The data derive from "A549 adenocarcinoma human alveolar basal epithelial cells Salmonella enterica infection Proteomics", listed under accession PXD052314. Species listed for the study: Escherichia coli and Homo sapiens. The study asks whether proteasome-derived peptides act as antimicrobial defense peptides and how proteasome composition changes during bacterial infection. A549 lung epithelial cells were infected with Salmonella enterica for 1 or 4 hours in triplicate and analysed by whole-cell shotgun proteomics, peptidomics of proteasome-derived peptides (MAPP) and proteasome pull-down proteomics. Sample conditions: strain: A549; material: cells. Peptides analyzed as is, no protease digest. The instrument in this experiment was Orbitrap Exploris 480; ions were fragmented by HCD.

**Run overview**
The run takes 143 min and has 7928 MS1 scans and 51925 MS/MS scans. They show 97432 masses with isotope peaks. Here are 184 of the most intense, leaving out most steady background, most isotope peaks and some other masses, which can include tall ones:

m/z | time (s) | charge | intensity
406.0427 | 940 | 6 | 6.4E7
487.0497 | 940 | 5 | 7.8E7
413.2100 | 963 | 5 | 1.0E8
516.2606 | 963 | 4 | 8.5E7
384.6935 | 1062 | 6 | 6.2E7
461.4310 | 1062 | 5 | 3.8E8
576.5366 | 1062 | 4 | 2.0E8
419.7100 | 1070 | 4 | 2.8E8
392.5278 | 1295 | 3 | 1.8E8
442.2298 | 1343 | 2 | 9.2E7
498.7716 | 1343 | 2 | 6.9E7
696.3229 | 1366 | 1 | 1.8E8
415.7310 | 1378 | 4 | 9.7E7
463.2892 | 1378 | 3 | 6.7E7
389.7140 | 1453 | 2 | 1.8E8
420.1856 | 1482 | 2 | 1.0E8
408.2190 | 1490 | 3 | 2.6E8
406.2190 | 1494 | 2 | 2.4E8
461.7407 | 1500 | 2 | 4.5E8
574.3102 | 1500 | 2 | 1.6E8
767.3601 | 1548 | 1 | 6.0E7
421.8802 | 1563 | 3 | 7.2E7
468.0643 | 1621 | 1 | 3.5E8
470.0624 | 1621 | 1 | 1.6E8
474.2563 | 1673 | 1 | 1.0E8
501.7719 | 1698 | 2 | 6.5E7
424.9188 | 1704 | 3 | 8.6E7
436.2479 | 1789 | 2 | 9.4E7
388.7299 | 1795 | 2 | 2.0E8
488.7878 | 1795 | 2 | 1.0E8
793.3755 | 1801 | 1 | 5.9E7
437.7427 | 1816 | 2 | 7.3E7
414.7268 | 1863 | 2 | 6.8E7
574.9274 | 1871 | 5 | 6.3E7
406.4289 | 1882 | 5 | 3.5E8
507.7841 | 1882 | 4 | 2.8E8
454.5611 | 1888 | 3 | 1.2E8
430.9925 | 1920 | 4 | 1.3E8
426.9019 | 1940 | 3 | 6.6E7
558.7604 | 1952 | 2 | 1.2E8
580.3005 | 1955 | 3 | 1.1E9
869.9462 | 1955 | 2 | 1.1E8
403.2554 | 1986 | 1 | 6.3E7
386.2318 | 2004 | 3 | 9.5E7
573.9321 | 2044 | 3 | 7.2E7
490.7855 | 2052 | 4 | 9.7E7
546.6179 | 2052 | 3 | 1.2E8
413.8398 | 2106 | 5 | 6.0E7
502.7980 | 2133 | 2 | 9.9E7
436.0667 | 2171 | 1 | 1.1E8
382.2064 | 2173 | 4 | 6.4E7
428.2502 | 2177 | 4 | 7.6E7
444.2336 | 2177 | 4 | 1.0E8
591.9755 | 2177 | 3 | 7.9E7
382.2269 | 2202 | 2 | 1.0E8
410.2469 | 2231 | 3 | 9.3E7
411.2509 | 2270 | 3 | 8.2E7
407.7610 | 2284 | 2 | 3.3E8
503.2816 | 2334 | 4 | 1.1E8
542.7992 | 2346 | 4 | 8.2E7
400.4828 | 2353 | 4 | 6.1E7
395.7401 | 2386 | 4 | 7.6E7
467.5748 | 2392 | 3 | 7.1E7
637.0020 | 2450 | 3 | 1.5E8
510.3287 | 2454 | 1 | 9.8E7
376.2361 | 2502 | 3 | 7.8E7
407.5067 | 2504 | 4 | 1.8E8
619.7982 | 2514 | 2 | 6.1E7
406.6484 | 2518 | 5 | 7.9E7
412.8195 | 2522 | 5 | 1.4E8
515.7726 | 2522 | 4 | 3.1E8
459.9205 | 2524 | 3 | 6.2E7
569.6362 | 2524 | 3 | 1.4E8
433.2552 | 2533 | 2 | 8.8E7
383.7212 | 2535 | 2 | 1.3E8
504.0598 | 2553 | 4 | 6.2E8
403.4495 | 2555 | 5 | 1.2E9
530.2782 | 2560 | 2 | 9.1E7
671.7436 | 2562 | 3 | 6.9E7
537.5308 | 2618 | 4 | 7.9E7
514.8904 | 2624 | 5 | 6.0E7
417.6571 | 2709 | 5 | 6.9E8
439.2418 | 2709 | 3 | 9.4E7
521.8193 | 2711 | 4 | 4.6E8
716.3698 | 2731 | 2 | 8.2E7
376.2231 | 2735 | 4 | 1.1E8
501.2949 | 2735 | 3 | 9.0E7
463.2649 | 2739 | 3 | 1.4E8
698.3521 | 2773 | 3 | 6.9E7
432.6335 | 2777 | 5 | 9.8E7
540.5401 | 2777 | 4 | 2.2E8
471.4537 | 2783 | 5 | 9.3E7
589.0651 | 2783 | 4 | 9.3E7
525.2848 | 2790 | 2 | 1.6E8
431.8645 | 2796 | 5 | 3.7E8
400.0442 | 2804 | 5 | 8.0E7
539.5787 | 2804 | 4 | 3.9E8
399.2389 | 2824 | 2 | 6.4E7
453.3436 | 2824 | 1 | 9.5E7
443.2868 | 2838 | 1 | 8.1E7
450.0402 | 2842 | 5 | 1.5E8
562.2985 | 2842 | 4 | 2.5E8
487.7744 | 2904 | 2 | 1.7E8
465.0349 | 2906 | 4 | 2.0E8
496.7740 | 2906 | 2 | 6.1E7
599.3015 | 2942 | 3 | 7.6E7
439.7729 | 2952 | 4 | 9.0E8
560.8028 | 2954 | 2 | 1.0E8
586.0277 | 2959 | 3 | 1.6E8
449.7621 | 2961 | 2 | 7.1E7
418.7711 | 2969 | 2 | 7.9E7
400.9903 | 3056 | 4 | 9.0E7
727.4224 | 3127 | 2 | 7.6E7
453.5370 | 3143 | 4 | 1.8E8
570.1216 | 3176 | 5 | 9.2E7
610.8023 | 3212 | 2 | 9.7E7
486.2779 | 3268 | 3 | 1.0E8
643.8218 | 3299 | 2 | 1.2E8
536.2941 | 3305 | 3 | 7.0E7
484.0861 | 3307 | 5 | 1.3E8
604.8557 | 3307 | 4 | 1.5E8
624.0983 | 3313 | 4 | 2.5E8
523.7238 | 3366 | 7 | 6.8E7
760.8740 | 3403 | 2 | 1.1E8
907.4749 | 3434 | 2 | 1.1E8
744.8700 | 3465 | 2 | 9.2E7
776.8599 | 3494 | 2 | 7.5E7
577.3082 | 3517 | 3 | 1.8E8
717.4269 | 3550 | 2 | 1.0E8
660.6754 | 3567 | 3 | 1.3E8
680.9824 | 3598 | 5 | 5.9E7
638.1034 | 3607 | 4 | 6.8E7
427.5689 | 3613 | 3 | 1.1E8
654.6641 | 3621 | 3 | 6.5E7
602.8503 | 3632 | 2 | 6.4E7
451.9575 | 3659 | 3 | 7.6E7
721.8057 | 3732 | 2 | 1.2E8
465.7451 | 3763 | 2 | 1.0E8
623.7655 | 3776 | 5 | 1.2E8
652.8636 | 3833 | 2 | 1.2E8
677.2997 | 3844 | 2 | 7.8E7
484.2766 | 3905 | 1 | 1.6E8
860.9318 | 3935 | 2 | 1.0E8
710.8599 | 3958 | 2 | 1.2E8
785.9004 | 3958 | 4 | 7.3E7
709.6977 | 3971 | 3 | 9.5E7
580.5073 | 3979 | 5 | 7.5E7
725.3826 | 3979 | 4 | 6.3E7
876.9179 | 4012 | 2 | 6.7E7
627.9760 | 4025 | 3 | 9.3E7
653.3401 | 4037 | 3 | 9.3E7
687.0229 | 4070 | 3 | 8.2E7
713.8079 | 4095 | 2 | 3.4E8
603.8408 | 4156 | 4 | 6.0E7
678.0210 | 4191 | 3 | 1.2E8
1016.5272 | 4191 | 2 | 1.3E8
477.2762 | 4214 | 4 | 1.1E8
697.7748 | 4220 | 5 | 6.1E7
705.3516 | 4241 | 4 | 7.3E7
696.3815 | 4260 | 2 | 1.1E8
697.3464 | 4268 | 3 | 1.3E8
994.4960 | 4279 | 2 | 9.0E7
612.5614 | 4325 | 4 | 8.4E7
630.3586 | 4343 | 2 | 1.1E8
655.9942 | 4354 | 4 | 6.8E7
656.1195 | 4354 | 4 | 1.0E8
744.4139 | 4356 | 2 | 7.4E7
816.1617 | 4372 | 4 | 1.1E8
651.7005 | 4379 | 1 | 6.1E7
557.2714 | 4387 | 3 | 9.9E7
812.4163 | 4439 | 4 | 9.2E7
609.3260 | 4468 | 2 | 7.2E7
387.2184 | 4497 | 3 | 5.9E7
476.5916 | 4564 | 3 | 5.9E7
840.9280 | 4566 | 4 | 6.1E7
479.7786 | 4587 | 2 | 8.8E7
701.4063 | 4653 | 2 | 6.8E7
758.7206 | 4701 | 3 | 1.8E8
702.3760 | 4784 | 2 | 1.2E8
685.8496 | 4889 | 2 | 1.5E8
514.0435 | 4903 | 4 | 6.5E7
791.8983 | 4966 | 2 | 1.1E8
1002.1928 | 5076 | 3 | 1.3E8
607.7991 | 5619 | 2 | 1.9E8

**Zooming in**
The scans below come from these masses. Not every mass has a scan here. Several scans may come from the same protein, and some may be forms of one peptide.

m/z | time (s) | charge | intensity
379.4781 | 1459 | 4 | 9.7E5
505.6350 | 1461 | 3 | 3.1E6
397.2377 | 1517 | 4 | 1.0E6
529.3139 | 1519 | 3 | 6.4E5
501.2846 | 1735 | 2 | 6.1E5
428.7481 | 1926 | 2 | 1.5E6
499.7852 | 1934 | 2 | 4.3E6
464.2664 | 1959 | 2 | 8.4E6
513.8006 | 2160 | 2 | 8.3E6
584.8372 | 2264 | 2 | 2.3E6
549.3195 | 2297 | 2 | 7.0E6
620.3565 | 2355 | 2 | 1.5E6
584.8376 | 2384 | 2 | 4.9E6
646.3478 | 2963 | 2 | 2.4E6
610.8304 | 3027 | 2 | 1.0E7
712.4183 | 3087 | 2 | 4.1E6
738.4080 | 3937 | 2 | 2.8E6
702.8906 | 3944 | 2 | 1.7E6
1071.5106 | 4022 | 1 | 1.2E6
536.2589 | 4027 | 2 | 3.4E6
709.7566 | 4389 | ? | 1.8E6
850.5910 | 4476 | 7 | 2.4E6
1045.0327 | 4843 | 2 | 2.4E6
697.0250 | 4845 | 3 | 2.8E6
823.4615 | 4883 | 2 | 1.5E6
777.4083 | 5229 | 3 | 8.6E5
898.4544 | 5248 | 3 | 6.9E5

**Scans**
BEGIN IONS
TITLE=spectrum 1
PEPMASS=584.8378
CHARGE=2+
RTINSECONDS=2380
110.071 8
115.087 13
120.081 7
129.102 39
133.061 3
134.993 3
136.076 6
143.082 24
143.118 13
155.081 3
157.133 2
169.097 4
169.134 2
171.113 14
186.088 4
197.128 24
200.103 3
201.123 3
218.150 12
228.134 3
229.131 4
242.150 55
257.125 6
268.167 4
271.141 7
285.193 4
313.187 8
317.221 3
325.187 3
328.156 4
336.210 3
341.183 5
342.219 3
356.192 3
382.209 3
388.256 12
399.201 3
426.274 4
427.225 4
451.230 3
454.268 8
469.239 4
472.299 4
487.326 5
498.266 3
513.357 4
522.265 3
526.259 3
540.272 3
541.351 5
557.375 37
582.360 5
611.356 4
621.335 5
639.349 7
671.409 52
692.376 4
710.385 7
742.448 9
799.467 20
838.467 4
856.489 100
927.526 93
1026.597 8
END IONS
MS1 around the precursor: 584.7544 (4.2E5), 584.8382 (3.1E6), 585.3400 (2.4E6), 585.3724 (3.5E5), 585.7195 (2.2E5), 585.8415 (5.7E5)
Fragment ions: 218.15 is y2 +KA; 388.26 is y4 +GI; 487.33 is y5 +V; 671.41 is y7 +PS; 336.21 is y7++; 742.45 is y8 +A; 799.47 is y9 +G; 856.49 is y10 +G; 927.53 is y11 +A; 1026.60 is y12 +V; 143.08 is b2 +AA; 242.15 is b3 +V; 313.19 is b4 +A; 498.27 is b7 +GGA; 201.12 is y2-NH3; 115.09 is a2; 285.19 is a4; 143.12 is internal-AV-CO; 169.10 is internal-AP; 171.11 is internal-AV; 186.09 is internal-AGG; 228.13 is internal-VAG; 257.13 is internal-AGGA; 341.18 is internal-PSVG; 454.27 is internal-PSVGI; 582.36 is internal-PSVGIK
Candidate sequences: {"AAVAGGAPSVGIKA": "99%"}
From: Proteasome subunit alpha type-2 (PSMA2, P25787)

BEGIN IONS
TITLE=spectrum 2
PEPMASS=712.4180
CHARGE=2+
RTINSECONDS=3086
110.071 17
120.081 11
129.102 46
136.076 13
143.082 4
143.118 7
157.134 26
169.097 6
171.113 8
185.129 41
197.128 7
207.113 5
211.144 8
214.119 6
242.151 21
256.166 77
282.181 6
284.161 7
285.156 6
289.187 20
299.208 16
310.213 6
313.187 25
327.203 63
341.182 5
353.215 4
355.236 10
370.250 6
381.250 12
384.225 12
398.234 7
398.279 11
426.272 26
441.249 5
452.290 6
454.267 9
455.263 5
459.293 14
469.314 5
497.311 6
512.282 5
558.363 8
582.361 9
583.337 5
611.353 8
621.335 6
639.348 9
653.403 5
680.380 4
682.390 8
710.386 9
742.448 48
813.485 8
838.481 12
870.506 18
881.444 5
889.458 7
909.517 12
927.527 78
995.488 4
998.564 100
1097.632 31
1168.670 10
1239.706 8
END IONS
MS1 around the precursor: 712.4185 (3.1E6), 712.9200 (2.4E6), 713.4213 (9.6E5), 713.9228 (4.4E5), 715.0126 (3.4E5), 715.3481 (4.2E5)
Fragment ions: 289.19 is y3 +KAA; 459.29 is y5 +GI; 558.36 is y6 +V; 742.45 is y8 +PS; 813.49 is y9 +A; 870.51 is y10 +G; 927.53 is y11 +G; 998.56 is y12 +A; 1097.63 is y13 +V; 1168.67 is y14 +A; 1239.71 is y15 +A; 185.13 is b2 +AL; 256.17 is b3 +A; 327.20 is b4 +A; 426.27 is b5 +V; 497.31 is b6 +A; 611.35 is b8 +GG; 682.39 is b9 +A; 143.08 is y2-H2O; 909.52 is y11-H2O; 455.26 is y11-H2O++; 157.13 is a2; 299.21 is a4; 398.28 is a5; 469.31 is a6; 143.12 is internal-AV-CO; 169.10 is internal-AP; 171.11 is internal-AV; 242.15 is internal-AAV; 284.16 is internal-PSV; 285.16 is internal-VAGG; 313.19 is internal-AAVA; 341.18 is internal-PSVG; 355.24 is internal-LAAV; 454.27 is internal-PSVGI; 582.36 is internal-PSVGIK
Candidate sequences: {"ALAAVAGGAPSVGIKAA": "99%"}
From: Proteasome subunit alpha type-2 (PSMA2, P25787)

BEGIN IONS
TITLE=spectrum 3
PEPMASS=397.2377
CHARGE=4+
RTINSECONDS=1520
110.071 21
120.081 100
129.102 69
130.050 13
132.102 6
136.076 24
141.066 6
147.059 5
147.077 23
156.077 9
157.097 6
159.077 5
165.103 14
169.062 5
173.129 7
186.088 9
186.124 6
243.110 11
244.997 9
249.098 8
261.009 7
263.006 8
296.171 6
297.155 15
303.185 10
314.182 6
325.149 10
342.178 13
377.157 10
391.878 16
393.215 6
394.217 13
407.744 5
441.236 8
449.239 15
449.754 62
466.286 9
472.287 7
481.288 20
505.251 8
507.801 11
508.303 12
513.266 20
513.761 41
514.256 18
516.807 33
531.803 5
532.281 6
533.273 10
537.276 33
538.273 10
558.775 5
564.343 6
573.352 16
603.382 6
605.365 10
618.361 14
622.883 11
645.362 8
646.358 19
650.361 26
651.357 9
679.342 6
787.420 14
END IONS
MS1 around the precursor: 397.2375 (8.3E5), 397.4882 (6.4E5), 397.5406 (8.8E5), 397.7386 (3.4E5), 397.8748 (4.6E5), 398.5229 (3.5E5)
Fragment ions: 132.10 is y1 +I; 603.38 is y5; 481.29 is y8++ +TEK; 516.81 is y9++ +A; 573.35 is y10++ +L; 622.88 is y11++ +V; 186.09 is b2 +AN; 243.11 is b3 +G; 342.18 is b4 +V; 472.29 is y8-H2O++; 507.80 is y9-H2O++; 564.34 is y10-H2O++; 169.06 is b2-NH3; 325.15 is b4-NH3; 314.18 is a4; 508.30 is y9-H2O++ M+1
Candidate sequences: {"ANGVVLATEKKQKSI": "99%"}
From: Proteasome subunit alpha type-2 (PSMA2, P25787)

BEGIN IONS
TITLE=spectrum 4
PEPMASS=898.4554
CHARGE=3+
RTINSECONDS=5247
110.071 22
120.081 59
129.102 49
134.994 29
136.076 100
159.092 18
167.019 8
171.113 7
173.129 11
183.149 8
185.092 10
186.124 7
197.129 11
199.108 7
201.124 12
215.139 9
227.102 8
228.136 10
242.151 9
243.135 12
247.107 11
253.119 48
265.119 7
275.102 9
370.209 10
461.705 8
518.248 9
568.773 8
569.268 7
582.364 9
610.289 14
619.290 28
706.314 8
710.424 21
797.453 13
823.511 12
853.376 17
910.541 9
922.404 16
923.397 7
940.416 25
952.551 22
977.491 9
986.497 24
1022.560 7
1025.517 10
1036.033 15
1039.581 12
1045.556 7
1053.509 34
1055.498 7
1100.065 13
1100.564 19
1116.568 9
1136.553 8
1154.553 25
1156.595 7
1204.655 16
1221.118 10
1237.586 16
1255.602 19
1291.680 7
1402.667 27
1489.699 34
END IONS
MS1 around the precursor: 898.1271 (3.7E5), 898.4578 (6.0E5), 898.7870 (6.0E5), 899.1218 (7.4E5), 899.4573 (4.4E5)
Fragment ions: 253.12 is y2 +YA; 1204.66 is y11; 1291.68 is y12 +S; 619.29 is b5; 706.31 is b6 +S; 853.38 is b7 +F; 940.42 is b8 +S; 1053.51 is b9 +L; 1154.55 is b10 +T; 1255.60 is b11 +T; 1402.67 is b12 +F; 1489.70 is b13 +S; 986.50 is b18++; 1036.03 is b19++ +V; 1100.07 is b20++ +Q; 1156.60 is b21++ +I; 1221.12 is b22++ +E; 922.40 is b8-H2O; 923.40 is b8-NH3; 461.71 is b8-H2O++; 518.25 is b9-H2O++; 1136.55 is b10-H2O; 568.77 is b10-H2O++; 569.27 is b10-NH3++; 1237.59 is b11-H2O; 977.49 is b18-H2O++; 173.13 is internal-SL-CO; 185.09 is internal-SP; 186.12 is internal-GK; 197.13 is internal-LT-H2O; 201.12 is internal-SL; 215.14 is internal-LT; 228.14 is internal-VQ; 242.15 is internal-QI; 243.14 is internal-IE; 370.21 is internal-PSGK; 582.36 is internal-PSGKLV; 120.08 is imm F; 136.08 is imm Y; 1100.56 is b20++ M+1
Candidate sequences: {"[Acetyl]-AERGYSFSLTTFSPSGKLVQIEYA": "99%"}
From: Proteasome subunit alpha type-2 (PSMA2, P25787)

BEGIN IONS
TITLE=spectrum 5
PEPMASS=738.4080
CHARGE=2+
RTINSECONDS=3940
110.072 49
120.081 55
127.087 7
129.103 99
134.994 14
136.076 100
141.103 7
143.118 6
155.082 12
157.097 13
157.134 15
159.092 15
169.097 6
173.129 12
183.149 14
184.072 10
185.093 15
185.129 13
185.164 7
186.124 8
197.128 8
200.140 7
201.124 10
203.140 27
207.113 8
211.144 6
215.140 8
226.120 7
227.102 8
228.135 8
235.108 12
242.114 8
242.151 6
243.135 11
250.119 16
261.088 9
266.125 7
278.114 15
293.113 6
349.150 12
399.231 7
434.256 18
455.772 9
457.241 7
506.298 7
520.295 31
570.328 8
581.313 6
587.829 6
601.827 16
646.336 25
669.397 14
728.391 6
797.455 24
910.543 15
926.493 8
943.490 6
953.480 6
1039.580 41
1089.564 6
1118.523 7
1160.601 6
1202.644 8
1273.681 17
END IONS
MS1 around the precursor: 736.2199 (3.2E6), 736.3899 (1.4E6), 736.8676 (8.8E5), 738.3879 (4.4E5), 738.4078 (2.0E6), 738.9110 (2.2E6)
Fragment ions: 203.14 is y2 +LA; 185.09 is b2 +SP; 457.24 is b5 +SGK; 570.33 is b6 +L; 669.40 is b7 +V; 797.46 is b8 +Q; 399.23 is b8++; 910.54 is b9 +I; 455.77 is b9++; 1039.58 is b10 +E; 520.30 is b10++; 1202.64 is b11 +Y; 601.83 is b11++; 1273.68 is b12 +A; 185.13 is y2-H2O; 157.10 is a2; 242.11 is internal-PSG; 136.08 is imm Y
Candidate sequences: {"SPSGKLVQIEYALA": "99%"}
From: Proteasome subunit alpha type-2 (PSMA2, P25787)

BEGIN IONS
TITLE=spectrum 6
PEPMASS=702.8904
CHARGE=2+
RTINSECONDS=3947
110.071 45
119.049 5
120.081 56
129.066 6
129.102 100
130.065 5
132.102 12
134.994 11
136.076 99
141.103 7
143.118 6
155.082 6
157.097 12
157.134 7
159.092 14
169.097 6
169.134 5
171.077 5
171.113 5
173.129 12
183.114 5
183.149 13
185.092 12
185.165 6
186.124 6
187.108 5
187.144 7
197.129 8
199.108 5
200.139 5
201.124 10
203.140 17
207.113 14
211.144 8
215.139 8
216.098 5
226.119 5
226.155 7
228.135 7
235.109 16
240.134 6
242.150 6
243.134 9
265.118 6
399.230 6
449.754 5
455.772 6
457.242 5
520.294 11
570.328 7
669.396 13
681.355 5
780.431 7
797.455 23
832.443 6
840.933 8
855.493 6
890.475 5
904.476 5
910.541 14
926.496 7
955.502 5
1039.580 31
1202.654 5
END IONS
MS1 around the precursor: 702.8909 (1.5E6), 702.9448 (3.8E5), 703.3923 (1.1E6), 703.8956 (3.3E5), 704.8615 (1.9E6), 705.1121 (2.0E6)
Relative to scan 5, this peptide measures about 71.04 Da lighter. Shared peaks include scan 5's b7, b8, b8++, b9, b9++, b10, b10++ and b11. Moved by the same mass: that scan's y2 to 132.10 (y1 here).
Fragment ions: 132.10 is y1 +L; 203.14 is y2 +A; 185.09 is b2 +SP; 457.24 is b5 +SGK; 570.33 is b6 +L; 669.40 is b7 +V; 797.46 is b8 +Q; 399.23 is b8++; 910.54 is b9 +I; 455.77 is b9++; 1039.58 is b10 +E; 520.29 is b10++; 1202.65 is b11 +Y; 780.43 is b8-NH3; 157.10 is a2; 136.08 is imm Y
Candidate sequences: {"SPSGKLVQIEYAL": "99%"}
From: Proteasome subunit alpha type-2 (PSMA2, P25787)

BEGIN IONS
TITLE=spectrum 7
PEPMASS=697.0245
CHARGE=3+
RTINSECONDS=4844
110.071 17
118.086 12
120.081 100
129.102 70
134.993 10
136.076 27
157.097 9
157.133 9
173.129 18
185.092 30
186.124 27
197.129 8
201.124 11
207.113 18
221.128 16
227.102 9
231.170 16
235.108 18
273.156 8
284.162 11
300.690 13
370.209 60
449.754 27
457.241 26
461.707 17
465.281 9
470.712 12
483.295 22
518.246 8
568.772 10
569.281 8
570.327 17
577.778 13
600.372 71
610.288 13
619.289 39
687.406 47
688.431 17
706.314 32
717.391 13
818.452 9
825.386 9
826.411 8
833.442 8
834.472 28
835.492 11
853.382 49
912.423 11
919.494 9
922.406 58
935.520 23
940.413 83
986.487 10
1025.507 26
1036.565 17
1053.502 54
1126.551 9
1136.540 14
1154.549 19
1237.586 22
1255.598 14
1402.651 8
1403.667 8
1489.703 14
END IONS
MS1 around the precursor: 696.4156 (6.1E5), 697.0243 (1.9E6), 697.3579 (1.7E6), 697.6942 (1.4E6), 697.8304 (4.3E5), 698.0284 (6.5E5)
Against scan 4, the neutral mass is about 604.29 Da lighter. Recurring here: scan 4's b7, b8, b9, b10, b11, b12, b13 and b18++. Shifted by that mass: that scan's y11 to 600.37 (y6 here).
Fragment ions: 118.09 is y1 +V; 231.17 is y2 +L; 600.37 is y6; 300.69 is y6++; 687.41 is y7 +S; 834.47 is y8 +F; 935.52 is y9 +T; 1036.57 is y10 +T; 619.29 is b5; 706.31 is b6 +S; 853.38 is b7 +F; 940.41 is b8 +S; 470.71 is b8++; 1053.50 is b9 +L; 1154.55 is b10 +T; 577.78 is b10++; 1255.60 is b11 +T; 1402.65 is b12 +F; 1489.70 is b13 +S; 986.49 is b18++; 922.41 is b8-H2O; 461.71 is b8-H2O++; 518.25 is b9-H2O++; 1136.54 is b10-H2O; 568.77 is b10-H2O++; 1237.59 is b11-H2O; 825.39 is a7; 912.42 is a8; 1025.51 is a9; 1126.55 is a10; 157.10 is internal-SP-CO; 173.13 is internal-SL-CO; 185.09 is internal-SP; 186.12 is internal-GK; 201.12 is internal-SL; 207.11 is internal-SF-CO; 235.11 is internal-SF; 273.16 is internal-SGK; 370.21 is internal-PSGK; 483.30 is internal-PSGKL; 120.08 is imm F; 136.08 is imm Y
Candidate sequences: {"[Acetyl]-AERGYSFSLTTFSPSGKLV": "99%"}
From: Proteasome subunit alpha type-2 (PSMA2, P25787)

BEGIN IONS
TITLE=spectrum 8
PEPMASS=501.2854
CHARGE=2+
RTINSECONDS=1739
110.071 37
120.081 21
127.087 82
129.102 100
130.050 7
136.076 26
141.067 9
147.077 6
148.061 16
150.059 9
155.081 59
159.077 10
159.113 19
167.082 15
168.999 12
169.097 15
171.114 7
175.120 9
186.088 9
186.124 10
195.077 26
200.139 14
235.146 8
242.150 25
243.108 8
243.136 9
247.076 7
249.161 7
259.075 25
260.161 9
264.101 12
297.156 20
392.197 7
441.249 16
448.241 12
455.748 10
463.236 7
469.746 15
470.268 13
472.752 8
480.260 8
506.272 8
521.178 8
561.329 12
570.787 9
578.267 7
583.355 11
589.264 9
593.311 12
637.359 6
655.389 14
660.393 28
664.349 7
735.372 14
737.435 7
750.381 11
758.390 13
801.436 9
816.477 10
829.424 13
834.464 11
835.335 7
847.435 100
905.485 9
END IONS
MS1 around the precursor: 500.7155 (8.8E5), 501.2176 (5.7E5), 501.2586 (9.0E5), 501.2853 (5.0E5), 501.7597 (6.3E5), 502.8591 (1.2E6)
Fragment ions: 448.24 is y4; 561.33 is y5 +L; 660.39 is y6 +V; 816.48 is y8 +GV; 186.09 is b2 +AN; 243.11 is b3 +G; 441.25 is b5 +VV; 129.10 is y1-H2O
Candidate sequences: {"ANGVVLATEK": "90%"}
From: Proteasome subunit alpha type-2 (PSMA2, P25787)

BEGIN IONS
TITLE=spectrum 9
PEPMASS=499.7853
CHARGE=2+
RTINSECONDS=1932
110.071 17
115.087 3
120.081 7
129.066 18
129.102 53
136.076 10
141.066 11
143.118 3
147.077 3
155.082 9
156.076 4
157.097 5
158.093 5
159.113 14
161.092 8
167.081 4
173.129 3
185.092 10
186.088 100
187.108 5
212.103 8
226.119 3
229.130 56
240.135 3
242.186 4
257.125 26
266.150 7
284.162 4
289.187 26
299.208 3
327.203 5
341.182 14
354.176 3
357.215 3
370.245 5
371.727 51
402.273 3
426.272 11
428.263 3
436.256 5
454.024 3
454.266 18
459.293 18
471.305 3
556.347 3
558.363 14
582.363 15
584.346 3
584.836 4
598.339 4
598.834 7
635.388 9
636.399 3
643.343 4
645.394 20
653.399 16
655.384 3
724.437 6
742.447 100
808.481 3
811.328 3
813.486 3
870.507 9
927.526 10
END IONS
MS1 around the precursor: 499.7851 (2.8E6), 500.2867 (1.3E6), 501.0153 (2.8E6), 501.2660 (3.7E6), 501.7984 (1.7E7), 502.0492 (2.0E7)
Relative to scan 2, this peptide measures about 425.27 Da lighter. Recurring here: scan 2's y3, y5, y6, y8, y9, y10 and y11. Shifted by that mass: scan 2's b8 to 186.09 (b3 here), b9 to 257.13 (b4 here).
Fragment ions: 161.09 is y2 +AA; 289.19 is y3 +K; 402.27 is y4 +I; 459.29 is y5 +G; 558.36 is y6 +V; 645.39 is y7 +S; 742.45 is y8 +P; 371.73 is y8++; 813.49 is y9 +A; 870.51 is y10 +G; 927.53 is y11 +G; 129.07 is b2 +AG; 186.09 is b3 +G; 257.13 is b4 +A; 354.18 is b5 +P; 724.44 is y8-H2O; 158.09 is a3; 229.13 is a4; 129.10 is internal-VG-CO; 157.10 is internal-VG; 159.11 is internal-SV-CO; 167.08 is internal-PS-H2O; 185.09 is internal-PS; 187.11 is internal-SV; 226.12 is internal-GAP; 242.19 is internal-IK; 266.15 is internal-PSV-H2O; 284.16 is internal-PSV; 299.21 is internal-GIK; 341.18 is internal-PSVG; 357.22 is internal-SVGI; 370.25 is internal-GIKA; 454.27 is internal-PSVGI; 582.36 is internal-PSVGIK
Candidate sequences: {"AGGAPSVGIKAA": "99%"}
From: Proteasome subunit alpha type-2 (PSMA2, P25787)

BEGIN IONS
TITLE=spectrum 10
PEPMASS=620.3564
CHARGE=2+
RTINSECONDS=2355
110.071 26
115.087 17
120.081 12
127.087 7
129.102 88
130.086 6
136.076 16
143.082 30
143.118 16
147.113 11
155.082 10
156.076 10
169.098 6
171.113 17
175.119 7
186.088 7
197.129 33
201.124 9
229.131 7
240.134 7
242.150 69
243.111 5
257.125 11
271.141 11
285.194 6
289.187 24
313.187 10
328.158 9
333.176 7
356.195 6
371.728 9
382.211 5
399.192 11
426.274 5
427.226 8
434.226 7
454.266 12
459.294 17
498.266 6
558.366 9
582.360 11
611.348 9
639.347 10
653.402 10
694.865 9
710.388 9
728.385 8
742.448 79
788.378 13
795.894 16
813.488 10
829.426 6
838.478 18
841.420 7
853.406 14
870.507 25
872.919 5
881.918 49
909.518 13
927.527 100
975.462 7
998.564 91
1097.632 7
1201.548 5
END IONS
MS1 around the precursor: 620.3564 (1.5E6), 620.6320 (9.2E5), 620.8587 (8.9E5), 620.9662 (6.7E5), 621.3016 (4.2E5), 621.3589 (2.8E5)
Relative to scan 1, the neutral mass is about 71.04 Da heavier. The peaks in common include that scan's b2, b3, b4 and b7. Shifted by that mass, divided by the ion's charge: scan 1's y2 to 289.19 (y3 here), y4 to 459.29 (y5 here), y5 to 558.37 (y6 here), y7 to 742.45 (y8 here), y7++ to 371.73 (y8++ here).
Fragment ions: 289.19 is y3 +KAA; 459.29 is y5 +GI; 558.37 is y6 +V; 742.45 is y8 +PS; 371.73 is y8++; 813.49 is y9 +A; 870.51 is y10 +G; 927.53 is y11 +G; 998.56 is y12 +A; 1097.63 is y13 +V; 143.08 is b2 +AA; 242.15 is b3 +V; 313.19 is b4 +A; 427.23 is b6 +GG; 498.27 is b7 +A; 909.52 is y11-H2O; 115.09 is a2; 285.19 is a4; 611.35 is prec-H2O++; 143.12 is internal-AV-CO; 169.10 is internal-AP; 171.11 is internal-AV; 186.09 is internal-AGG; 257.13 is internal-AGGA; 454.27 is internal-PSVGI; 582.36 is internal-PSVGIK
Candidate sequences: {"AAVAGGAPSVGIKAA": "99%"}
From: Proteasome subunit alpha type-2 (PSMA2, P25787)

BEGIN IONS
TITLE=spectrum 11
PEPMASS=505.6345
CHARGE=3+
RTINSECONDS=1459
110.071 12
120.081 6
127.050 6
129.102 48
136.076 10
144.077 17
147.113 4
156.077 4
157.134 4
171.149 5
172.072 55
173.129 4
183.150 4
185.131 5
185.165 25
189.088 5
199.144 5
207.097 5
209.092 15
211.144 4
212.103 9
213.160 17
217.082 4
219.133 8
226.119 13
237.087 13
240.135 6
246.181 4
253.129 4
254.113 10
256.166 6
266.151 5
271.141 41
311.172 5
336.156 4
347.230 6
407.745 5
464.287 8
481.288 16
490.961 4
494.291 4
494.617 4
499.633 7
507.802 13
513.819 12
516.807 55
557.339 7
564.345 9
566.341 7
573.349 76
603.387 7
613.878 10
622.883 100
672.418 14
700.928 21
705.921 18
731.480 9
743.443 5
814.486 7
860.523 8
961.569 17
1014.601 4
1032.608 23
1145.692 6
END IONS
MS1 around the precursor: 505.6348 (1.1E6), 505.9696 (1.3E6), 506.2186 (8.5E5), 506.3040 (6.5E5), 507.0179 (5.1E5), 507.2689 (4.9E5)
Against scan 3, the neutral mass is about 71.04 Da lighter. Shared peaks include that scan's y5, y8++, y9++, y10++ and y11++. Shifted by that mass: that scan's b3 to 172.07 (b2 here), b4 to 271.14 (b3 here).
Fragment ions: 219.13 is y2 +SI; 347.23 is y3 +K; 603.39 is y5 +KQ; 731.48 is y6 +K; 860.52 is y7 +E; 961.57 is y8 +T; 481.29 is y8++; 1032.61 is y9 +A; 516.81 is y9++; 1145.69 is y10 +L; 573.35 is y10++; 622.88 is y11++ +V; 672.42 is y12++ +V; 700.93 is y13++ +G; 172.07 is b2 +NG; 271.14 is b3 +V; 1014.60 is y9-H2O; 507.80 is y9-H2O++; 564.35 is y10-H2O++; 613.88 is y11-H2O++; 253.13 is b3-H2O; 254.11 is b3-NH3; 144.08 is a2; 499.63 is prec-H2O+++; 157.13 is internal-LA-CO; 171.15 is internal-VV-CO; 185.13 is internal-LA; 185.17 is internal-VL-CO; 199.14 is internal-VV; 213.16 is internal-VL; 256.17 is internal-GVV
Candidate sequences: {"NGVVLATEKKQKSI": "99%"}
From: Proteasome subunit alpha type-2 (PSMA2, P25787)

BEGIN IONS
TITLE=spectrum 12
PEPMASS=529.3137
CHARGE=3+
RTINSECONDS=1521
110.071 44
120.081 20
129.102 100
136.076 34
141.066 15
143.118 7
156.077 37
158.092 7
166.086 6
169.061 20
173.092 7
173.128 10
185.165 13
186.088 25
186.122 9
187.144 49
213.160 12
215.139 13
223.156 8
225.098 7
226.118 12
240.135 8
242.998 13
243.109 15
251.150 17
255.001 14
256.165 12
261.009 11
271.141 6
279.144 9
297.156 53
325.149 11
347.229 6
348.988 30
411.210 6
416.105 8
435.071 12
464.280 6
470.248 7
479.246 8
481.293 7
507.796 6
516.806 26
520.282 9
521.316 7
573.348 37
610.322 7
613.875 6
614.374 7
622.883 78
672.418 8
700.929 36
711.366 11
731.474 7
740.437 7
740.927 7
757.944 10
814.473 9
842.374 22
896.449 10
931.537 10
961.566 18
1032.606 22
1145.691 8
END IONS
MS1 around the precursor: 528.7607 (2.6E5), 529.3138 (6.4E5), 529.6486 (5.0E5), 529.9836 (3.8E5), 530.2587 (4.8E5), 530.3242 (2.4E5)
Same neutral mass as scan 3, at another charge and at about the same time. Recurring here: scan 3's b2, b3, y8++, y9++, y10++ and y11++.
Fragment ions: 347.23 is y3 +KSI; 731.47 is y6 +KKQ; 961.57 is y8 +TE; 481.29 is y8++; 1032.61 is y9 +A; 516.81 is y9++; 1145.69 is y10 +L; 573.35 is y10++; 622.88 is y11++ +V; 672.42 is y12++ +V; 700.93 is y13++ +G; 757.94 is y14++ +N; 186.09 is b2 +AN; 243.11 is b3 +G; 507.80 is y9-H2O++; 613.88 is y11-H2O++; 614.37 is y11-NH3++; 169.06 is b2-NH3; 225.10 is b3-H2O; 325.15 is b4-NH3; 158.09 is a2; 256.17 is internal-GVV; 271.14 is internal-NGV
Candidate sequences: {"ANGVVLATEKKQKSI": "99%"}
From: Proteasome subunit alpha type-2 (PSMA2, P25787)

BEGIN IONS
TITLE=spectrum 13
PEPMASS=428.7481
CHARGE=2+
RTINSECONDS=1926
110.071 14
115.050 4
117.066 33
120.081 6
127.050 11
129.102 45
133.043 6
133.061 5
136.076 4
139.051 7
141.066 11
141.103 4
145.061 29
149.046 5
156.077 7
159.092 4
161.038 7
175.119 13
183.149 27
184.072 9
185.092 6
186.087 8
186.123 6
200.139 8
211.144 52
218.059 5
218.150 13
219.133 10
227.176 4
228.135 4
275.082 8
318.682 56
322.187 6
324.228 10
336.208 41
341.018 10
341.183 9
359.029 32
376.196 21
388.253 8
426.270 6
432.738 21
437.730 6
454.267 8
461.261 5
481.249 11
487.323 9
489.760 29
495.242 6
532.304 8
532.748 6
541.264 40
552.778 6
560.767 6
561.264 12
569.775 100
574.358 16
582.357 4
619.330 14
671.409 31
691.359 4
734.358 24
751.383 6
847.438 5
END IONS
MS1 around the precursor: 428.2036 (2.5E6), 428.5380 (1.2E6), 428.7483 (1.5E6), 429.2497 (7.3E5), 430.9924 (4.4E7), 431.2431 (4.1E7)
Relative to scan 1, this peptide measures about 312.18 Da lighter. Recurring here: scan 1's y2, y4, y5, y7 and y7++. Moved by the same mass: that scan's b7 to 186.09 (b3 here).
Fragment ions: 218.15 is y2 +KA; 388.25 is y4 +GI; 487.32 is y5 +V; 574.36 is y6 +S; 671.41 is y7 +P; 336.21 is y7++; 115.05 is b2 +GG; 186.09 is b3 +A; 200.14 is y2-H2O
Candidate sequences: {"GGAPSVGIKA": "90%"}
From: Proteasome subunit alpha type-2 (PSMA2, P25787)

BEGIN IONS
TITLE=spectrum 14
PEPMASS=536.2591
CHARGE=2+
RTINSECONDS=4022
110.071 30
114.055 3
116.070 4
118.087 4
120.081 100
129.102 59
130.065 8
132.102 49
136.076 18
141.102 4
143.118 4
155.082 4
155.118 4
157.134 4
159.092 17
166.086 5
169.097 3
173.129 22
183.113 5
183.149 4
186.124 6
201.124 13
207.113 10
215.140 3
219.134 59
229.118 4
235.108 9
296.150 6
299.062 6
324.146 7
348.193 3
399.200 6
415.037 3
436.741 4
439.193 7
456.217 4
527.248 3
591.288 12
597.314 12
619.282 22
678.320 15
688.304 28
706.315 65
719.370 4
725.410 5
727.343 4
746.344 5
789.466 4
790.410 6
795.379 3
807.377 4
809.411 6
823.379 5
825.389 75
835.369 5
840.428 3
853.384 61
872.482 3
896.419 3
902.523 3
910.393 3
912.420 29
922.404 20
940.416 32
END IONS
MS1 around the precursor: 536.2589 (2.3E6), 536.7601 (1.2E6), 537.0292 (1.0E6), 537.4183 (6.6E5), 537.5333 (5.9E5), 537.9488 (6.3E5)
Relative to scan 7, the neutral mass is about 1017.55 Da lighter. Recurring here: scan 7's b5, b6, b7 and b8.
Fragment ions: 132.10 is y1 +L; 219.13 is y2 +S; 114.06 is b1 +[Acetyl]-A; 399.20 is b3 +ER; 456.22 is b4 +G; 619.28 is b5 +Y; 706.32 is b6 +S; 853.38 is b7 +F; 940.42 is b8 +S; 201.12 is y2-H2O; 348.19 is y3-H2O; 439.19 is b4-NH3; 688.30 is b6-H2O; 835.37 is b7-H2O; 922.40 is b8-H2O; 591.29 is a5; 678.32 is a6; 825.39 is a7; 912.42 is a8; 207.11 is internal-SF-CO; 235.11 is internal-SF; 120.08 is imm F; 136.08 is imm Y
Candidate sequences: {"[Acetyl]-AERGYSFSL": "99%"}
From: Proteasome subunit alpha type-2 (PSMA2, P25787)

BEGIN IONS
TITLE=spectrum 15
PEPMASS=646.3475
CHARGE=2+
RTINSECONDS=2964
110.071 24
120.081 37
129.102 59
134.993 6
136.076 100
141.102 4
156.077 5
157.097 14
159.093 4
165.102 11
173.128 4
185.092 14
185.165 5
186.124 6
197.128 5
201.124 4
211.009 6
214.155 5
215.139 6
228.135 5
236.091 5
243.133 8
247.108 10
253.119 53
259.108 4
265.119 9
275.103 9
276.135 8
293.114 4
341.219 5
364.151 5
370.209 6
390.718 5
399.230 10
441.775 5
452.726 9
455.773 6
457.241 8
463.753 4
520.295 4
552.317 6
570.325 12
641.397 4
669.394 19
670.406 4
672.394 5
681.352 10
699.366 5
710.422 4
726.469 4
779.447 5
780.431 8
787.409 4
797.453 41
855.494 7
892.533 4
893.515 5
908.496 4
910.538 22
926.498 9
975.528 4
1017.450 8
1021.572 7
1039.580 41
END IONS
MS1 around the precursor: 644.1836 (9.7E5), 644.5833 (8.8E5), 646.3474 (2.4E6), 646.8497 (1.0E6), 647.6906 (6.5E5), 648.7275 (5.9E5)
Relative to scan 6, this peptide measures about 113.09 Da lighter. Shared peaks include that scan's b6, b7, b8, b8++, b9, b9++, b10 and b10++.
Fragment ions: 253.12 is y2 +YA; 185.09 is b2 +SP; 457.24 is b5 +SGK; 570.33 is b6 +L; 669.39 is b7 +V; 797.45 is b8 +Q; 399.23 is b8++; 910.54 is b9 +I; 455.77 is b9++; 1039.58 is b10 +E; 520.30 is b10++; 364.15 is y3-H2O; 552.32 is b6-H2O; 779.45 is b8-H2O; 780.43 is b8-NH3; 390.72 is b8-NH3++; 892.53 is b9-H2O; 893.52 is b9-NH3; 1021.57 is b10-H2O; 157.10 is a2; 641.40 is a7; 186.12 is internal-GK; 215.14 is internal-IE-CO; 228.14 is internal-VQ; 243.13 is internal-IE; 265.12 is internal-EY-CO; 275.10 is internal-EY-H2O; 293.11 is internal-EY; 341.22 is internal-LVQ; 370.21 is internal-PSGK; 136.08 is imm Y
Candidate sequences: {"SPSGKLVQIEYA": "98%"}
From: Proteasome subunit alpha type-2 (PSMA2, P25787)

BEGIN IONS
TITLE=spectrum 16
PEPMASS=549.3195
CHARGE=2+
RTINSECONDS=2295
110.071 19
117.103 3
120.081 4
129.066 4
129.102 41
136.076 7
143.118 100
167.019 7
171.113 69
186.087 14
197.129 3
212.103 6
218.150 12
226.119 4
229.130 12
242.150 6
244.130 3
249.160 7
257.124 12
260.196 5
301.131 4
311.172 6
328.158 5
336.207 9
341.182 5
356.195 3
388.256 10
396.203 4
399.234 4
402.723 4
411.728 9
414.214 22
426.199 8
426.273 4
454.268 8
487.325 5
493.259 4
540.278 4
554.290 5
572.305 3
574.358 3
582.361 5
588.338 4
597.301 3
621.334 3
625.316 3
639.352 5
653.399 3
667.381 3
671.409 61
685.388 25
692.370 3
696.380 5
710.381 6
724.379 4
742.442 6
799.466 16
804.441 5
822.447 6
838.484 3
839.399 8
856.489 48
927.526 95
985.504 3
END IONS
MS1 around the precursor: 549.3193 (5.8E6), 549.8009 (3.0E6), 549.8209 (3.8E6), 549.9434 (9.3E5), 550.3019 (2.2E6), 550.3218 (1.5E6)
Against scan 1, the neutral mass is about 71.04 Da lighter. Shared peaks include that scan's y4, y5, y7, y7++, y8, y9, y10 and y11. Moved by the same mass: that scan's b3 to 171.11 (b2 here), b4 to 242.15 (b3 here).
Fragment ions: 218.15 is y2 +KA; 388.26 is y4 +GI; 487.33 is y5 +V; 574.36 is y6 +S; 671.41 is y7 +P; 336.21 is y7++; 742.44 is y8 +A; 799.47 is y9 +G; 856.49 is y10 +G; 927.53 is y11 +A; 171.11 is b2 +AV; 242.15 is b3 +A; 356.20 is b5 +GG; 710.38 is b9; 653.40 is y7-H2O; 838.48 is y10-H2O; 692.37 is b9-H2O; 143.12 is a2; 129.07 is internal-AG; 186.09 is internal-AGG; 226.12 is internal-GAP; 244.13 is internal-SVG; 257.12 is internal-AGGA; 341.18 is internal-PSVG; 454.27 is internal-PSVGI; 582.36 is internal-PSVGIK
Candidate sequences: {"AVAGGAPSVGIKA": "99%"}
From: Proteasome subunit alpha type-2 (PSMA2, P25787)
Probable co-eluting peptide: IYHPNVDKL (2+), giving 260.20 is y2; 414.21 is b3; 588.34 is y5; 685.39 is y6; 724.38 is b6; 822.45 is y7; 985.50 is y8

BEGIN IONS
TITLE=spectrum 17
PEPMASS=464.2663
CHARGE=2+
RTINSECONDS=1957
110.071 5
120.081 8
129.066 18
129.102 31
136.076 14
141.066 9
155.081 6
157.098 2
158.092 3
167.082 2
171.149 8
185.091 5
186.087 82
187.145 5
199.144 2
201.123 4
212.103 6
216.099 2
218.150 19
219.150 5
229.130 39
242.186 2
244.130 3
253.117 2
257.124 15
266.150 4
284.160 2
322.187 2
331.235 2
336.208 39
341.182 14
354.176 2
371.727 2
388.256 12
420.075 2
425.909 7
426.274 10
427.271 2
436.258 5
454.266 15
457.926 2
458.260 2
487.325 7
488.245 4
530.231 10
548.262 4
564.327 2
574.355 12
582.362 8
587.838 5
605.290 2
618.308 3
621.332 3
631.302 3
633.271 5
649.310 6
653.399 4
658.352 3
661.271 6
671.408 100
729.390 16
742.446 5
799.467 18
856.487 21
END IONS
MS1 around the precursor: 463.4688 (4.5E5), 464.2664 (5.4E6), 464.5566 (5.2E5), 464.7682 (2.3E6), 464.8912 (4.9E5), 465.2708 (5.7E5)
Against scan 13, the neutral mass is about 71.04 Da heavier. Shared peaks include that scan's y2, y4, y5, y6, y7 and y7++. Moved by the same mass: that scan's b2 to 186.09 (b3 here), b3 to 257.12 (b4 here).
Fragment ions: 218.15 is y2 +KA; 331.24 is y3 +I; 388.26 is y4 +G; 487.33 is y5 +V; 574.36 is y6 +S; 671.41 is y7 +P; 336.21 is y7++; 742.45 is y8 +A; 371.73 is y8++; 799.47 is y9 +G; 856.49 is y10 +G; 129.07 is b2 +AG; 186.09 is b3 +G; 257.12 is b4 +A; 354.18 is b5 +P; 201.12 is y2-NH3; 653.40 is y7-H2O; 158.09 is a3; 229.13 is a4; 129.10 is internal-VG-CO; 157.10 is internal-VG; 167.08 is internal-PS-H2O; 185.09 is internal-PS; 242.19 is internal-IK; 244.13 is internal-SVG; 266.15 is internal-PSV-H2O; 284.16 is internal-PSV; 341.18 is internal-PSVG; 454.27 is internal-PSVGI; 582.36 is internal-PSVGIK
Candidate sequences: {"AGGAPSVGIKA": "99%"}
From: Proteasome subunit alpha type-2 (PSMA2, P25787)

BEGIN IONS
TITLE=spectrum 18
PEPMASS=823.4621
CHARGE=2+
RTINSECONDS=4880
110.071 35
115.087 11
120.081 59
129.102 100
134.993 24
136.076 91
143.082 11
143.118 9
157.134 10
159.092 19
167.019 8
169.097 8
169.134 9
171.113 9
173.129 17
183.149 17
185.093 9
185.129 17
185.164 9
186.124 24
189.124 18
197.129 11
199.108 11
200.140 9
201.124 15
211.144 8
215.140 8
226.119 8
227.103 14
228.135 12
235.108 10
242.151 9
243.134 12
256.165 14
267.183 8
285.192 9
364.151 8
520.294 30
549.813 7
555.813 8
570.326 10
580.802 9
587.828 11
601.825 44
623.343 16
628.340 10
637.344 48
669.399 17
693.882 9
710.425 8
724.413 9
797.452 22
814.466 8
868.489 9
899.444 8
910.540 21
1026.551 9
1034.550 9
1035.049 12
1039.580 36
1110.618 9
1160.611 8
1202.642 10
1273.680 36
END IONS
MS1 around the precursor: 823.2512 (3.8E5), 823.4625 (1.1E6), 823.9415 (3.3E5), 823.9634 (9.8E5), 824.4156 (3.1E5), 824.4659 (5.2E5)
Compared with scan 5, this peptide measures about 170.11 Da heavier. The peaks in common include that scan's b7, b8, b9, b10, b10++, b11, b11++ and b12.
Fragment ions: 189.12 is y2 +AV; 185.09 is b2 +SP; 570.33 is b6; 669.40 is b7 +V; 797.45 is b8 +Q; 910.54 is b9 +I; 1039.58 is b10 +E; 520.29 is b10++; 1202.64 is b11 +Y; 601.83 is b11++; 1273.68 is b12 +A; 637.34 is b12++; 693.88 is b13++ +L; 171.11 is y2-H2O; 242.15 is y3-H2O; 628.34 is b12-H2O++; 256.17 is internal-ALA; 364.15 is internal-EYA; 136.08 is imm Y
Candidate sequences: {"SPSGKLVQIEYALAAV": "99%"}
From: Proteasome subunit alpha type-2 (PSMA2, P25787)

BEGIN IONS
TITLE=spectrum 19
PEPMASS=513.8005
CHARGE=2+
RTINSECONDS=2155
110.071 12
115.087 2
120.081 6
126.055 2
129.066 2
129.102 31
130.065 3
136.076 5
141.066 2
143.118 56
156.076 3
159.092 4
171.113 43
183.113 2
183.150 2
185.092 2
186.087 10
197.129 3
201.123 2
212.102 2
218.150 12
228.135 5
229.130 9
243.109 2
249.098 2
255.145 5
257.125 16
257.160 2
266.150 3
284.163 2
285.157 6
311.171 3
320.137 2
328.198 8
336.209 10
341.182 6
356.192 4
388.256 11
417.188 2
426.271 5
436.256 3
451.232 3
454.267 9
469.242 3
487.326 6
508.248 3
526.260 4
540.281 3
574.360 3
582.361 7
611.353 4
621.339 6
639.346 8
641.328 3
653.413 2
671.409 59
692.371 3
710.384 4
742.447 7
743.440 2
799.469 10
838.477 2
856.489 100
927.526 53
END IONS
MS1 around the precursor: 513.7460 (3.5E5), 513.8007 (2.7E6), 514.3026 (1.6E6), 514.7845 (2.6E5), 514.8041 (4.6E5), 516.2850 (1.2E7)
Compared with scan 16, this peptide measures about 71.04 Da lighter. Shared peaks include that scan's y5, y6, y7, y7++, y8, y9, y10 and y11. Moved by the same mass: that scan's b3 to 171.11 (b2 here), b5 to 285.16 (b4 here), b9 to 639.35 (b8 here).
Fragment ions: 218.15 is y2 +KA; 388.26 is y4 +GI; 487.33 is y5 +V; 574.36 is y6 +S; 671.41 is y7 +P; 336.21 is y7++; 742.45 is y8 +A; 799.47 is y9 +G; 856.49 is y10 +G; 927.53 is y11 +A; 171.11 is b2 +VA; 228.14 is b3 +G; 285.16 is b4 +G; 356.19 is b5 +A; 540.28 is b7 +PS; 639.35 is b8 +V; 201.12 is y2-NH3; 838.48 is y10-H2O; 621.34 is b8-H2O; 143.12 is a2; 257.16 is a4; 328.20 is a5; 611.35 is a8; 129.07 is internal-AG; 185.09 is internal-PS; 186.09 is internal-AGG; 257.13 is internal-AGGA; 266.15 is internal-PSV-H2O; 284.16 is internal-PSV; 341.18 is internal-PSVG; 454.27 is internal-PSVGI; 582.36 is internal-PSVGIK
Candidate sequences: {"VAGGAPSVGIKA": "99%"}
From: Proteasome subunit alpha type-2 (PSMA2, P25787)

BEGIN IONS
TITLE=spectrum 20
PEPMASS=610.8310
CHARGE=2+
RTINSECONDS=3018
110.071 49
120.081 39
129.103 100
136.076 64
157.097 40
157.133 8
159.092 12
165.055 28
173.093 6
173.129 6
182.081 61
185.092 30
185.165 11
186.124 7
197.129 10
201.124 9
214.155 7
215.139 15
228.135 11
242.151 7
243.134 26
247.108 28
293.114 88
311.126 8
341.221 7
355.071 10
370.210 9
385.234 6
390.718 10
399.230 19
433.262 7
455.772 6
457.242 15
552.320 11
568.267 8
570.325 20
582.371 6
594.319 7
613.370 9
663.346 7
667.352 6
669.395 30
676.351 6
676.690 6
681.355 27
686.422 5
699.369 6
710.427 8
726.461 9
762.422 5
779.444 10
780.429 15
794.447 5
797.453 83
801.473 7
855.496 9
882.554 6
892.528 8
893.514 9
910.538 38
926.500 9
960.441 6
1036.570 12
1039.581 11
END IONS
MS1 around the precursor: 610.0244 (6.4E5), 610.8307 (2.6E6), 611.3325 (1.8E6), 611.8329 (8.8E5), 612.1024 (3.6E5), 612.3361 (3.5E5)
Against scan 15, the neutral mass is about 71.03 Da lighter. The peaks in common include scan 15's b5, b6, b7, b8, b8++, b9, b9++ and b10. Moved by the same mass: scan 15's y2 to 182.08 (y1 here).
Fragment ions: 182.08 is y1 +Y; 311.13 is y2 +E; 1036.57 is y9; 185.09 is b2 +SP; 457.24 is b5 +SGK; 570.33 is b6 +L; 669.40 is b7 +V; 797.45 is b8 +Q; 399.23 is b8++; 910.54 is b9 +I; 455.77 is b9++; 1039.58 is b10 +E; 293.11 is y2-H2O; 552.32 is b6-H2O; 779.44 is b8-H2O; 780.43 is b8-NH3; 390.72 is b8-NH3++; 893.51 is b9-NH3; 157.10 is a2; 186.12 is internal-GK; 214.16 is internal-QI-CO; 215.14 is internal-IE-CO; 228.14 is internal-VQ; 242.15 is internal-QI; 243.13 is internal-IE; 341.22 is internal-LVQ; 370.21 is internal-PSGK; 136.08 is imm Y
Candidate sequences: {"SPSGKLVQIEY": "99%"}
From: Proteasome subunit alpha type-2 (PSMA2, P25787)

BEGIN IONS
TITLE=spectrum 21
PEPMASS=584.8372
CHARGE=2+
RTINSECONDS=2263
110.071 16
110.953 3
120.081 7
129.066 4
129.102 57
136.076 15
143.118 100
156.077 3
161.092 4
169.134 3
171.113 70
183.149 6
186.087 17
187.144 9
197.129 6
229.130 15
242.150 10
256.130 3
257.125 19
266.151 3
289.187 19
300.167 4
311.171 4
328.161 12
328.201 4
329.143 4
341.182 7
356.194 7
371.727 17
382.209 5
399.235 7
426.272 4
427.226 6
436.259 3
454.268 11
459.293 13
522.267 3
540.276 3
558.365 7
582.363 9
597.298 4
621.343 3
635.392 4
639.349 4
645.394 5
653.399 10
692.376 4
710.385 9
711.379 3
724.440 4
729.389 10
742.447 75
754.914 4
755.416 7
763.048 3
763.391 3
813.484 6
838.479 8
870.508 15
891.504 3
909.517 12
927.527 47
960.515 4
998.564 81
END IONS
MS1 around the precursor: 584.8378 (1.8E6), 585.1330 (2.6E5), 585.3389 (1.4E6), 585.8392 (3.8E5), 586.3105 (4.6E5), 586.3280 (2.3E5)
Relative to scan 16, the neutral mass is about 71.04 Da heavier. The peaks in common include that scan's b2, b3, b5 and b9. Moved by the same mass: that scan's y2 to 289.19 (y3 here), y4 to 459.29 (y5 here), y5 to 558.37 (y6 here), y6 to 645.39 (y7 here), y7 to 742.45 (y8 here).
Fragment ions: 161.09 is y2 +AA; 289.19 is y3 +K; 459.29 is y5 +GI; 558.37 is y6 +V; 645.39 is y7 +S; 742.45 is y8 +P; 371.73 is y8++; 813.48 is y9 +A; 870.51 is y10 +G; 927.53 is y11 +G; 998.56 is y12 +A; 171.11 is b2 +AV; 242.15 is b3 +A; 356.19 is b5 +GG; 427.23 is b6 +A; 710.39 is b9 +PSV; 724.44 is y8-H2O; 909.52 is y11-H2O; 692.38 is b9-H2O; 143.12 is a2; 328.20 is a5; 399.24 is a6; 129.07 is internal-AG; 186.09 is internal-AGG; 256.13 is internal-APS; 257.13 is internal-AGGA; 341.18 is internal-PSVG; 454.27 is internal-PSVGI; 582.36 is internal-PSVGIK
Candidate sequences: {"AVAGGAPSVGIKAA": "99%"}
From: Proteasome subunit alpha type-2 (PSMA2, P25787)

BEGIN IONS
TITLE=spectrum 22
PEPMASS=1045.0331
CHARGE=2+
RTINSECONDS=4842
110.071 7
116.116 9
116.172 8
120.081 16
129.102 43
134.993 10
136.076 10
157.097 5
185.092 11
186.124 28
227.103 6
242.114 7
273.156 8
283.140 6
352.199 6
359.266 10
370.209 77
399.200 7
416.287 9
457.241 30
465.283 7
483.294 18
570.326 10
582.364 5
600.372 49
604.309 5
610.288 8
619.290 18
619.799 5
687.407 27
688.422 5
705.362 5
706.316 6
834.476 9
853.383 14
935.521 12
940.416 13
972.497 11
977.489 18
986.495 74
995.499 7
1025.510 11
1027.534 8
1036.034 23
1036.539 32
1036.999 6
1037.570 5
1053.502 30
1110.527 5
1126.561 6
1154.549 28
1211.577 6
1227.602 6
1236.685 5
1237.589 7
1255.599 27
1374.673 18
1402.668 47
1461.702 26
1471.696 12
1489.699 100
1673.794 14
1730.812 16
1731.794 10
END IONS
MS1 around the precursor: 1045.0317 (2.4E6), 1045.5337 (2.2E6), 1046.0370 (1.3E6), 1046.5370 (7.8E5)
The same neutral mass as scan 7, at another charge and at about the same time. The peaks in common include that scan's b11, b12, b13, b18++, y6, y7, y8 and y9.
Fragment ions: 359.27 is y3 +KLV; 416.29 is y4 +G; 600.37 is y6 +PS; 687.41 is y7 +S; 834.48 is y8 +F; 935.52 is y9 +T; 1236.69 is y12 +SLT; 399.20 is b3 +[Acetyl]-AER; 619.29 is b5 +GY; 706.32 is b6 +S; 853.38 is b7 +F; 940.42 is b8 +S; 1053.50 is b9 +L; 1154.55 is b10 +T; 1255.60 is b11 +T; 1402.67 is b12 +F; 1489.70 is b13 +S; 1673.79 is b15 +PS; 1730.81 is b16 +G; 986.50 is b18++ +KL; 582.36 is y6-H2O; 1237.59 is b11-H2O; 1471.70 is b13-H2O; 977.49 is b18-H2O++; 1025.51 is a9; 1126.56 is a10; 1227.60 is a11; 1374.67 is a12; 1461.70 is a13; 1036.03 is prec-H2O++; 157.10 is internal-SP-CO; 185.09 is internal-SP; 186.12 is internal-GK; 242.11 is internal-PSG; 273.16 is internal-SGK; 370.21 is internal-PSGK; 483.29 is internal-PSGKL; 120.08 is imm F; 136.08 is imm Y; 1036.54 is prec-H2O++ M+1
Candidate sequences: {"[Acetyl]-AERGYSFSLTTFSPSGKLV": "99%"}
From: Proteasome subunit alpha type-2 (PSMA2, P25787)

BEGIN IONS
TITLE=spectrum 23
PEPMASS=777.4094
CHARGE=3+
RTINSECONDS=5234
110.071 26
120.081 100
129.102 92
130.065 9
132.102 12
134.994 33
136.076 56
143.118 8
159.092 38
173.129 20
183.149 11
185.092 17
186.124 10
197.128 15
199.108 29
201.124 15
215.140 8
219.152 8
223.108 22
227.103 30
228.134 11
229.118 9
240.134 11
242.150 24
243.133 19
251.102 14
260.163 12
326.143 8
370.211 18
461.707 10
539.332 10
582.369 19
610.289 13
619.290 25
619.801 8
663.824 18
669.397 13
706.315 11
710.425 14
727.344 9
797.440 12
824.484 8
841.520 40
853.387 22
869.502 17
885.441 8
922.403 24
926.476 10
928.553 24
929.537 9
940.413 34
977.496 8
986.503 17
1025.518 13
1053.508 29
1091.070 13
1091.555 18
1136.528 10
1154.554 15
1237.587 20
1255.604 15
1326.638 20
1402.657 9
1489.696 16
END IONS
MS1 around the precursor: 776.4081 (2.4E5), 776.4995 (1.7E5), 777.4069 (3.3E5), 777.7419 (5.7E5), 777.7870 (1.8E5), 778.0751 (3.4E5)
Compared with scan 7, the neutral mass is about 241.15 Da heavier. Recurring here: scan 7's b7, b8, b9, b10, b11, b12, b13 and b18++. Shifted by that mass: scan 7's y6 to 841.52 (y8 here), y7 to 928.55 (y9 here).
Fragment ions: 132.10 is y1 +I; 260.16 is y2 +Q; 841.52 is y8; 928.55 is y9 +S; 619.29 is b5; 706.32 is b6 +S; 853.39 is b7 +F; 940.41 is b8 +S; 1053.51 is b9 +L; 1154.55 is b10 +T; 1255.60 is b11 +T; 1402.66 is b12 +F; 1489.70 is b13 +S; 986.50 is b18++; 242.15 is y2-H2O; 243.13 is y2-NH3; 824.48 is y8-NH3; 922.40 is b8-H2O; 461.71 is b8-H2O++; 1136.53 is b10-H2O; 1237.59 is b11-H2O; 619.80 is b11-NH3++; 977.50 is b18-H2O++; 1091.07 is b20-H2O++; 1091.56 is b20-NH3++; 1025.52 is a9; 173.13 is internal-SL-CO; 185.09 is internal-SP; 186.12 is internal-GK; 197.13 is internal-LT-H2O; 201.12 is internal-SL; 215.14 is internal-LT; 223.11 is internal-YS-CO; 228.13 is internal-VQ; 251.10 is internal-YS; 370.21 is internal-PSGK; 582.37 is internal-PSGKLV; 120.08 is imm F; 136.08 is imm Y
Candidate sequences: {"[Acetyl]-AERGYSFSLTTFSPSGKLVQI": "99%"}
From: Proteasome subunit alpha type-2 (PSMA2, P25787)

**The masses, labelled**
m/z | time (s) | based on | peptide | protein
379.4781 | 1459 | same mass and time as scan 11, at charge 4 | NGVVLATEKKQKSI | PSMA2
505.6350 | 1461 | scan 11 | NGVVLATEKKQKSI | PSMA2
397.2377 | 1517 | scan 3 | ANGVVLATEKKQKSI | PSMA2
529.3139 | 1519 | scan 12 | ANGVVLATEKKQKSI | PSMA2
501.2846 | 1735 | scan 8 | ANGVVLATEK | PSMA2
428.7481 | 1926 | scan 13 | GGAPSVGIKA | PSMA2
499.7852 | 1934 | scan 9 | AGGAPSVGIKAA | PSMA2
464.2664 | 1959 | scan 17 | AGGAPSVGIKA | PSMA2
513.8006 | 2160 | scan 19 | VAGGAPSVGIKA | PSMA2
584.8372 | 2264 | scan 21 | AVAGGAPSVGIKAA | PSMA2
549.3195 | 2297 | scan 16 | AVAGGAPSVGIKA | PSMA2
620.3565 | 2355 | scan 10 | AAVAGGAPSVGIKAA | PSMA2
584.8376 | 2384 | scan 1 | AAVAGGAPSVGIKA | PSMA2
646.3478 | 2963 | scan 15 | SPSGKLVQIEYA | PSMA2
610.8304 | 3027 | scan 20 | SPSGKLVQIEY | PSMA2
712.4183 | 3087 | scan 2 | ALAAVAGGAPSVGIKAA | PSMA2
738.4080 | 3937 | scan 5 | SPSGKLVQIEYALA | PSMA2
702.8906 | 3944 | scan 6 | SPSGKLVQIEYAL | PSMA2
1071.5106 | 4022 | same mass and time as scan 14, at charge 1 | [Acetyl]-AERGYSFSL | PSMA2
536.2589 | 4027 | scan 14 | [Acetyl]-AERGYSFSL | PSMA2
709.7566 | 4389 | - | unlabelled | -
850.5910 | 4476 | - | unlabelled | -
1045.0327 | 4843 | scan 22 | [Acetyl]-AERGYSFSLTTFSPSGKLV | PSMA2
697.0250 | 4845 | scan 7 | [Acetyl]-AERGYSFSLTTFSPSGKLV | PSMA2
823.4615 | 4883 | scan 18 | SPSGKLVQIEYALAAV | PSMA2
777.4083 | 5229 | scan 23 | [Acetyl]-AERGYSFSLTTFSPSGKLVQI | PSMA2
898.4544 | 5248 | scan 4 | [Acetyl]-AERGYSFSLTTFSPSGKLVQIEYA | PSMA2

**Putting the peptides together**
- Scans 1, 2, 3, 4, 5, 6, 7, 8, 9, 10, 11, 12, 13, 14, 15, 16, 17, 18, 19, 20, 21, 22 and 23: 21 peptides of Proteasome subunit alpha type-2 (PSMA2, P25787). These scans cover residues 2-55 of its 234 residues.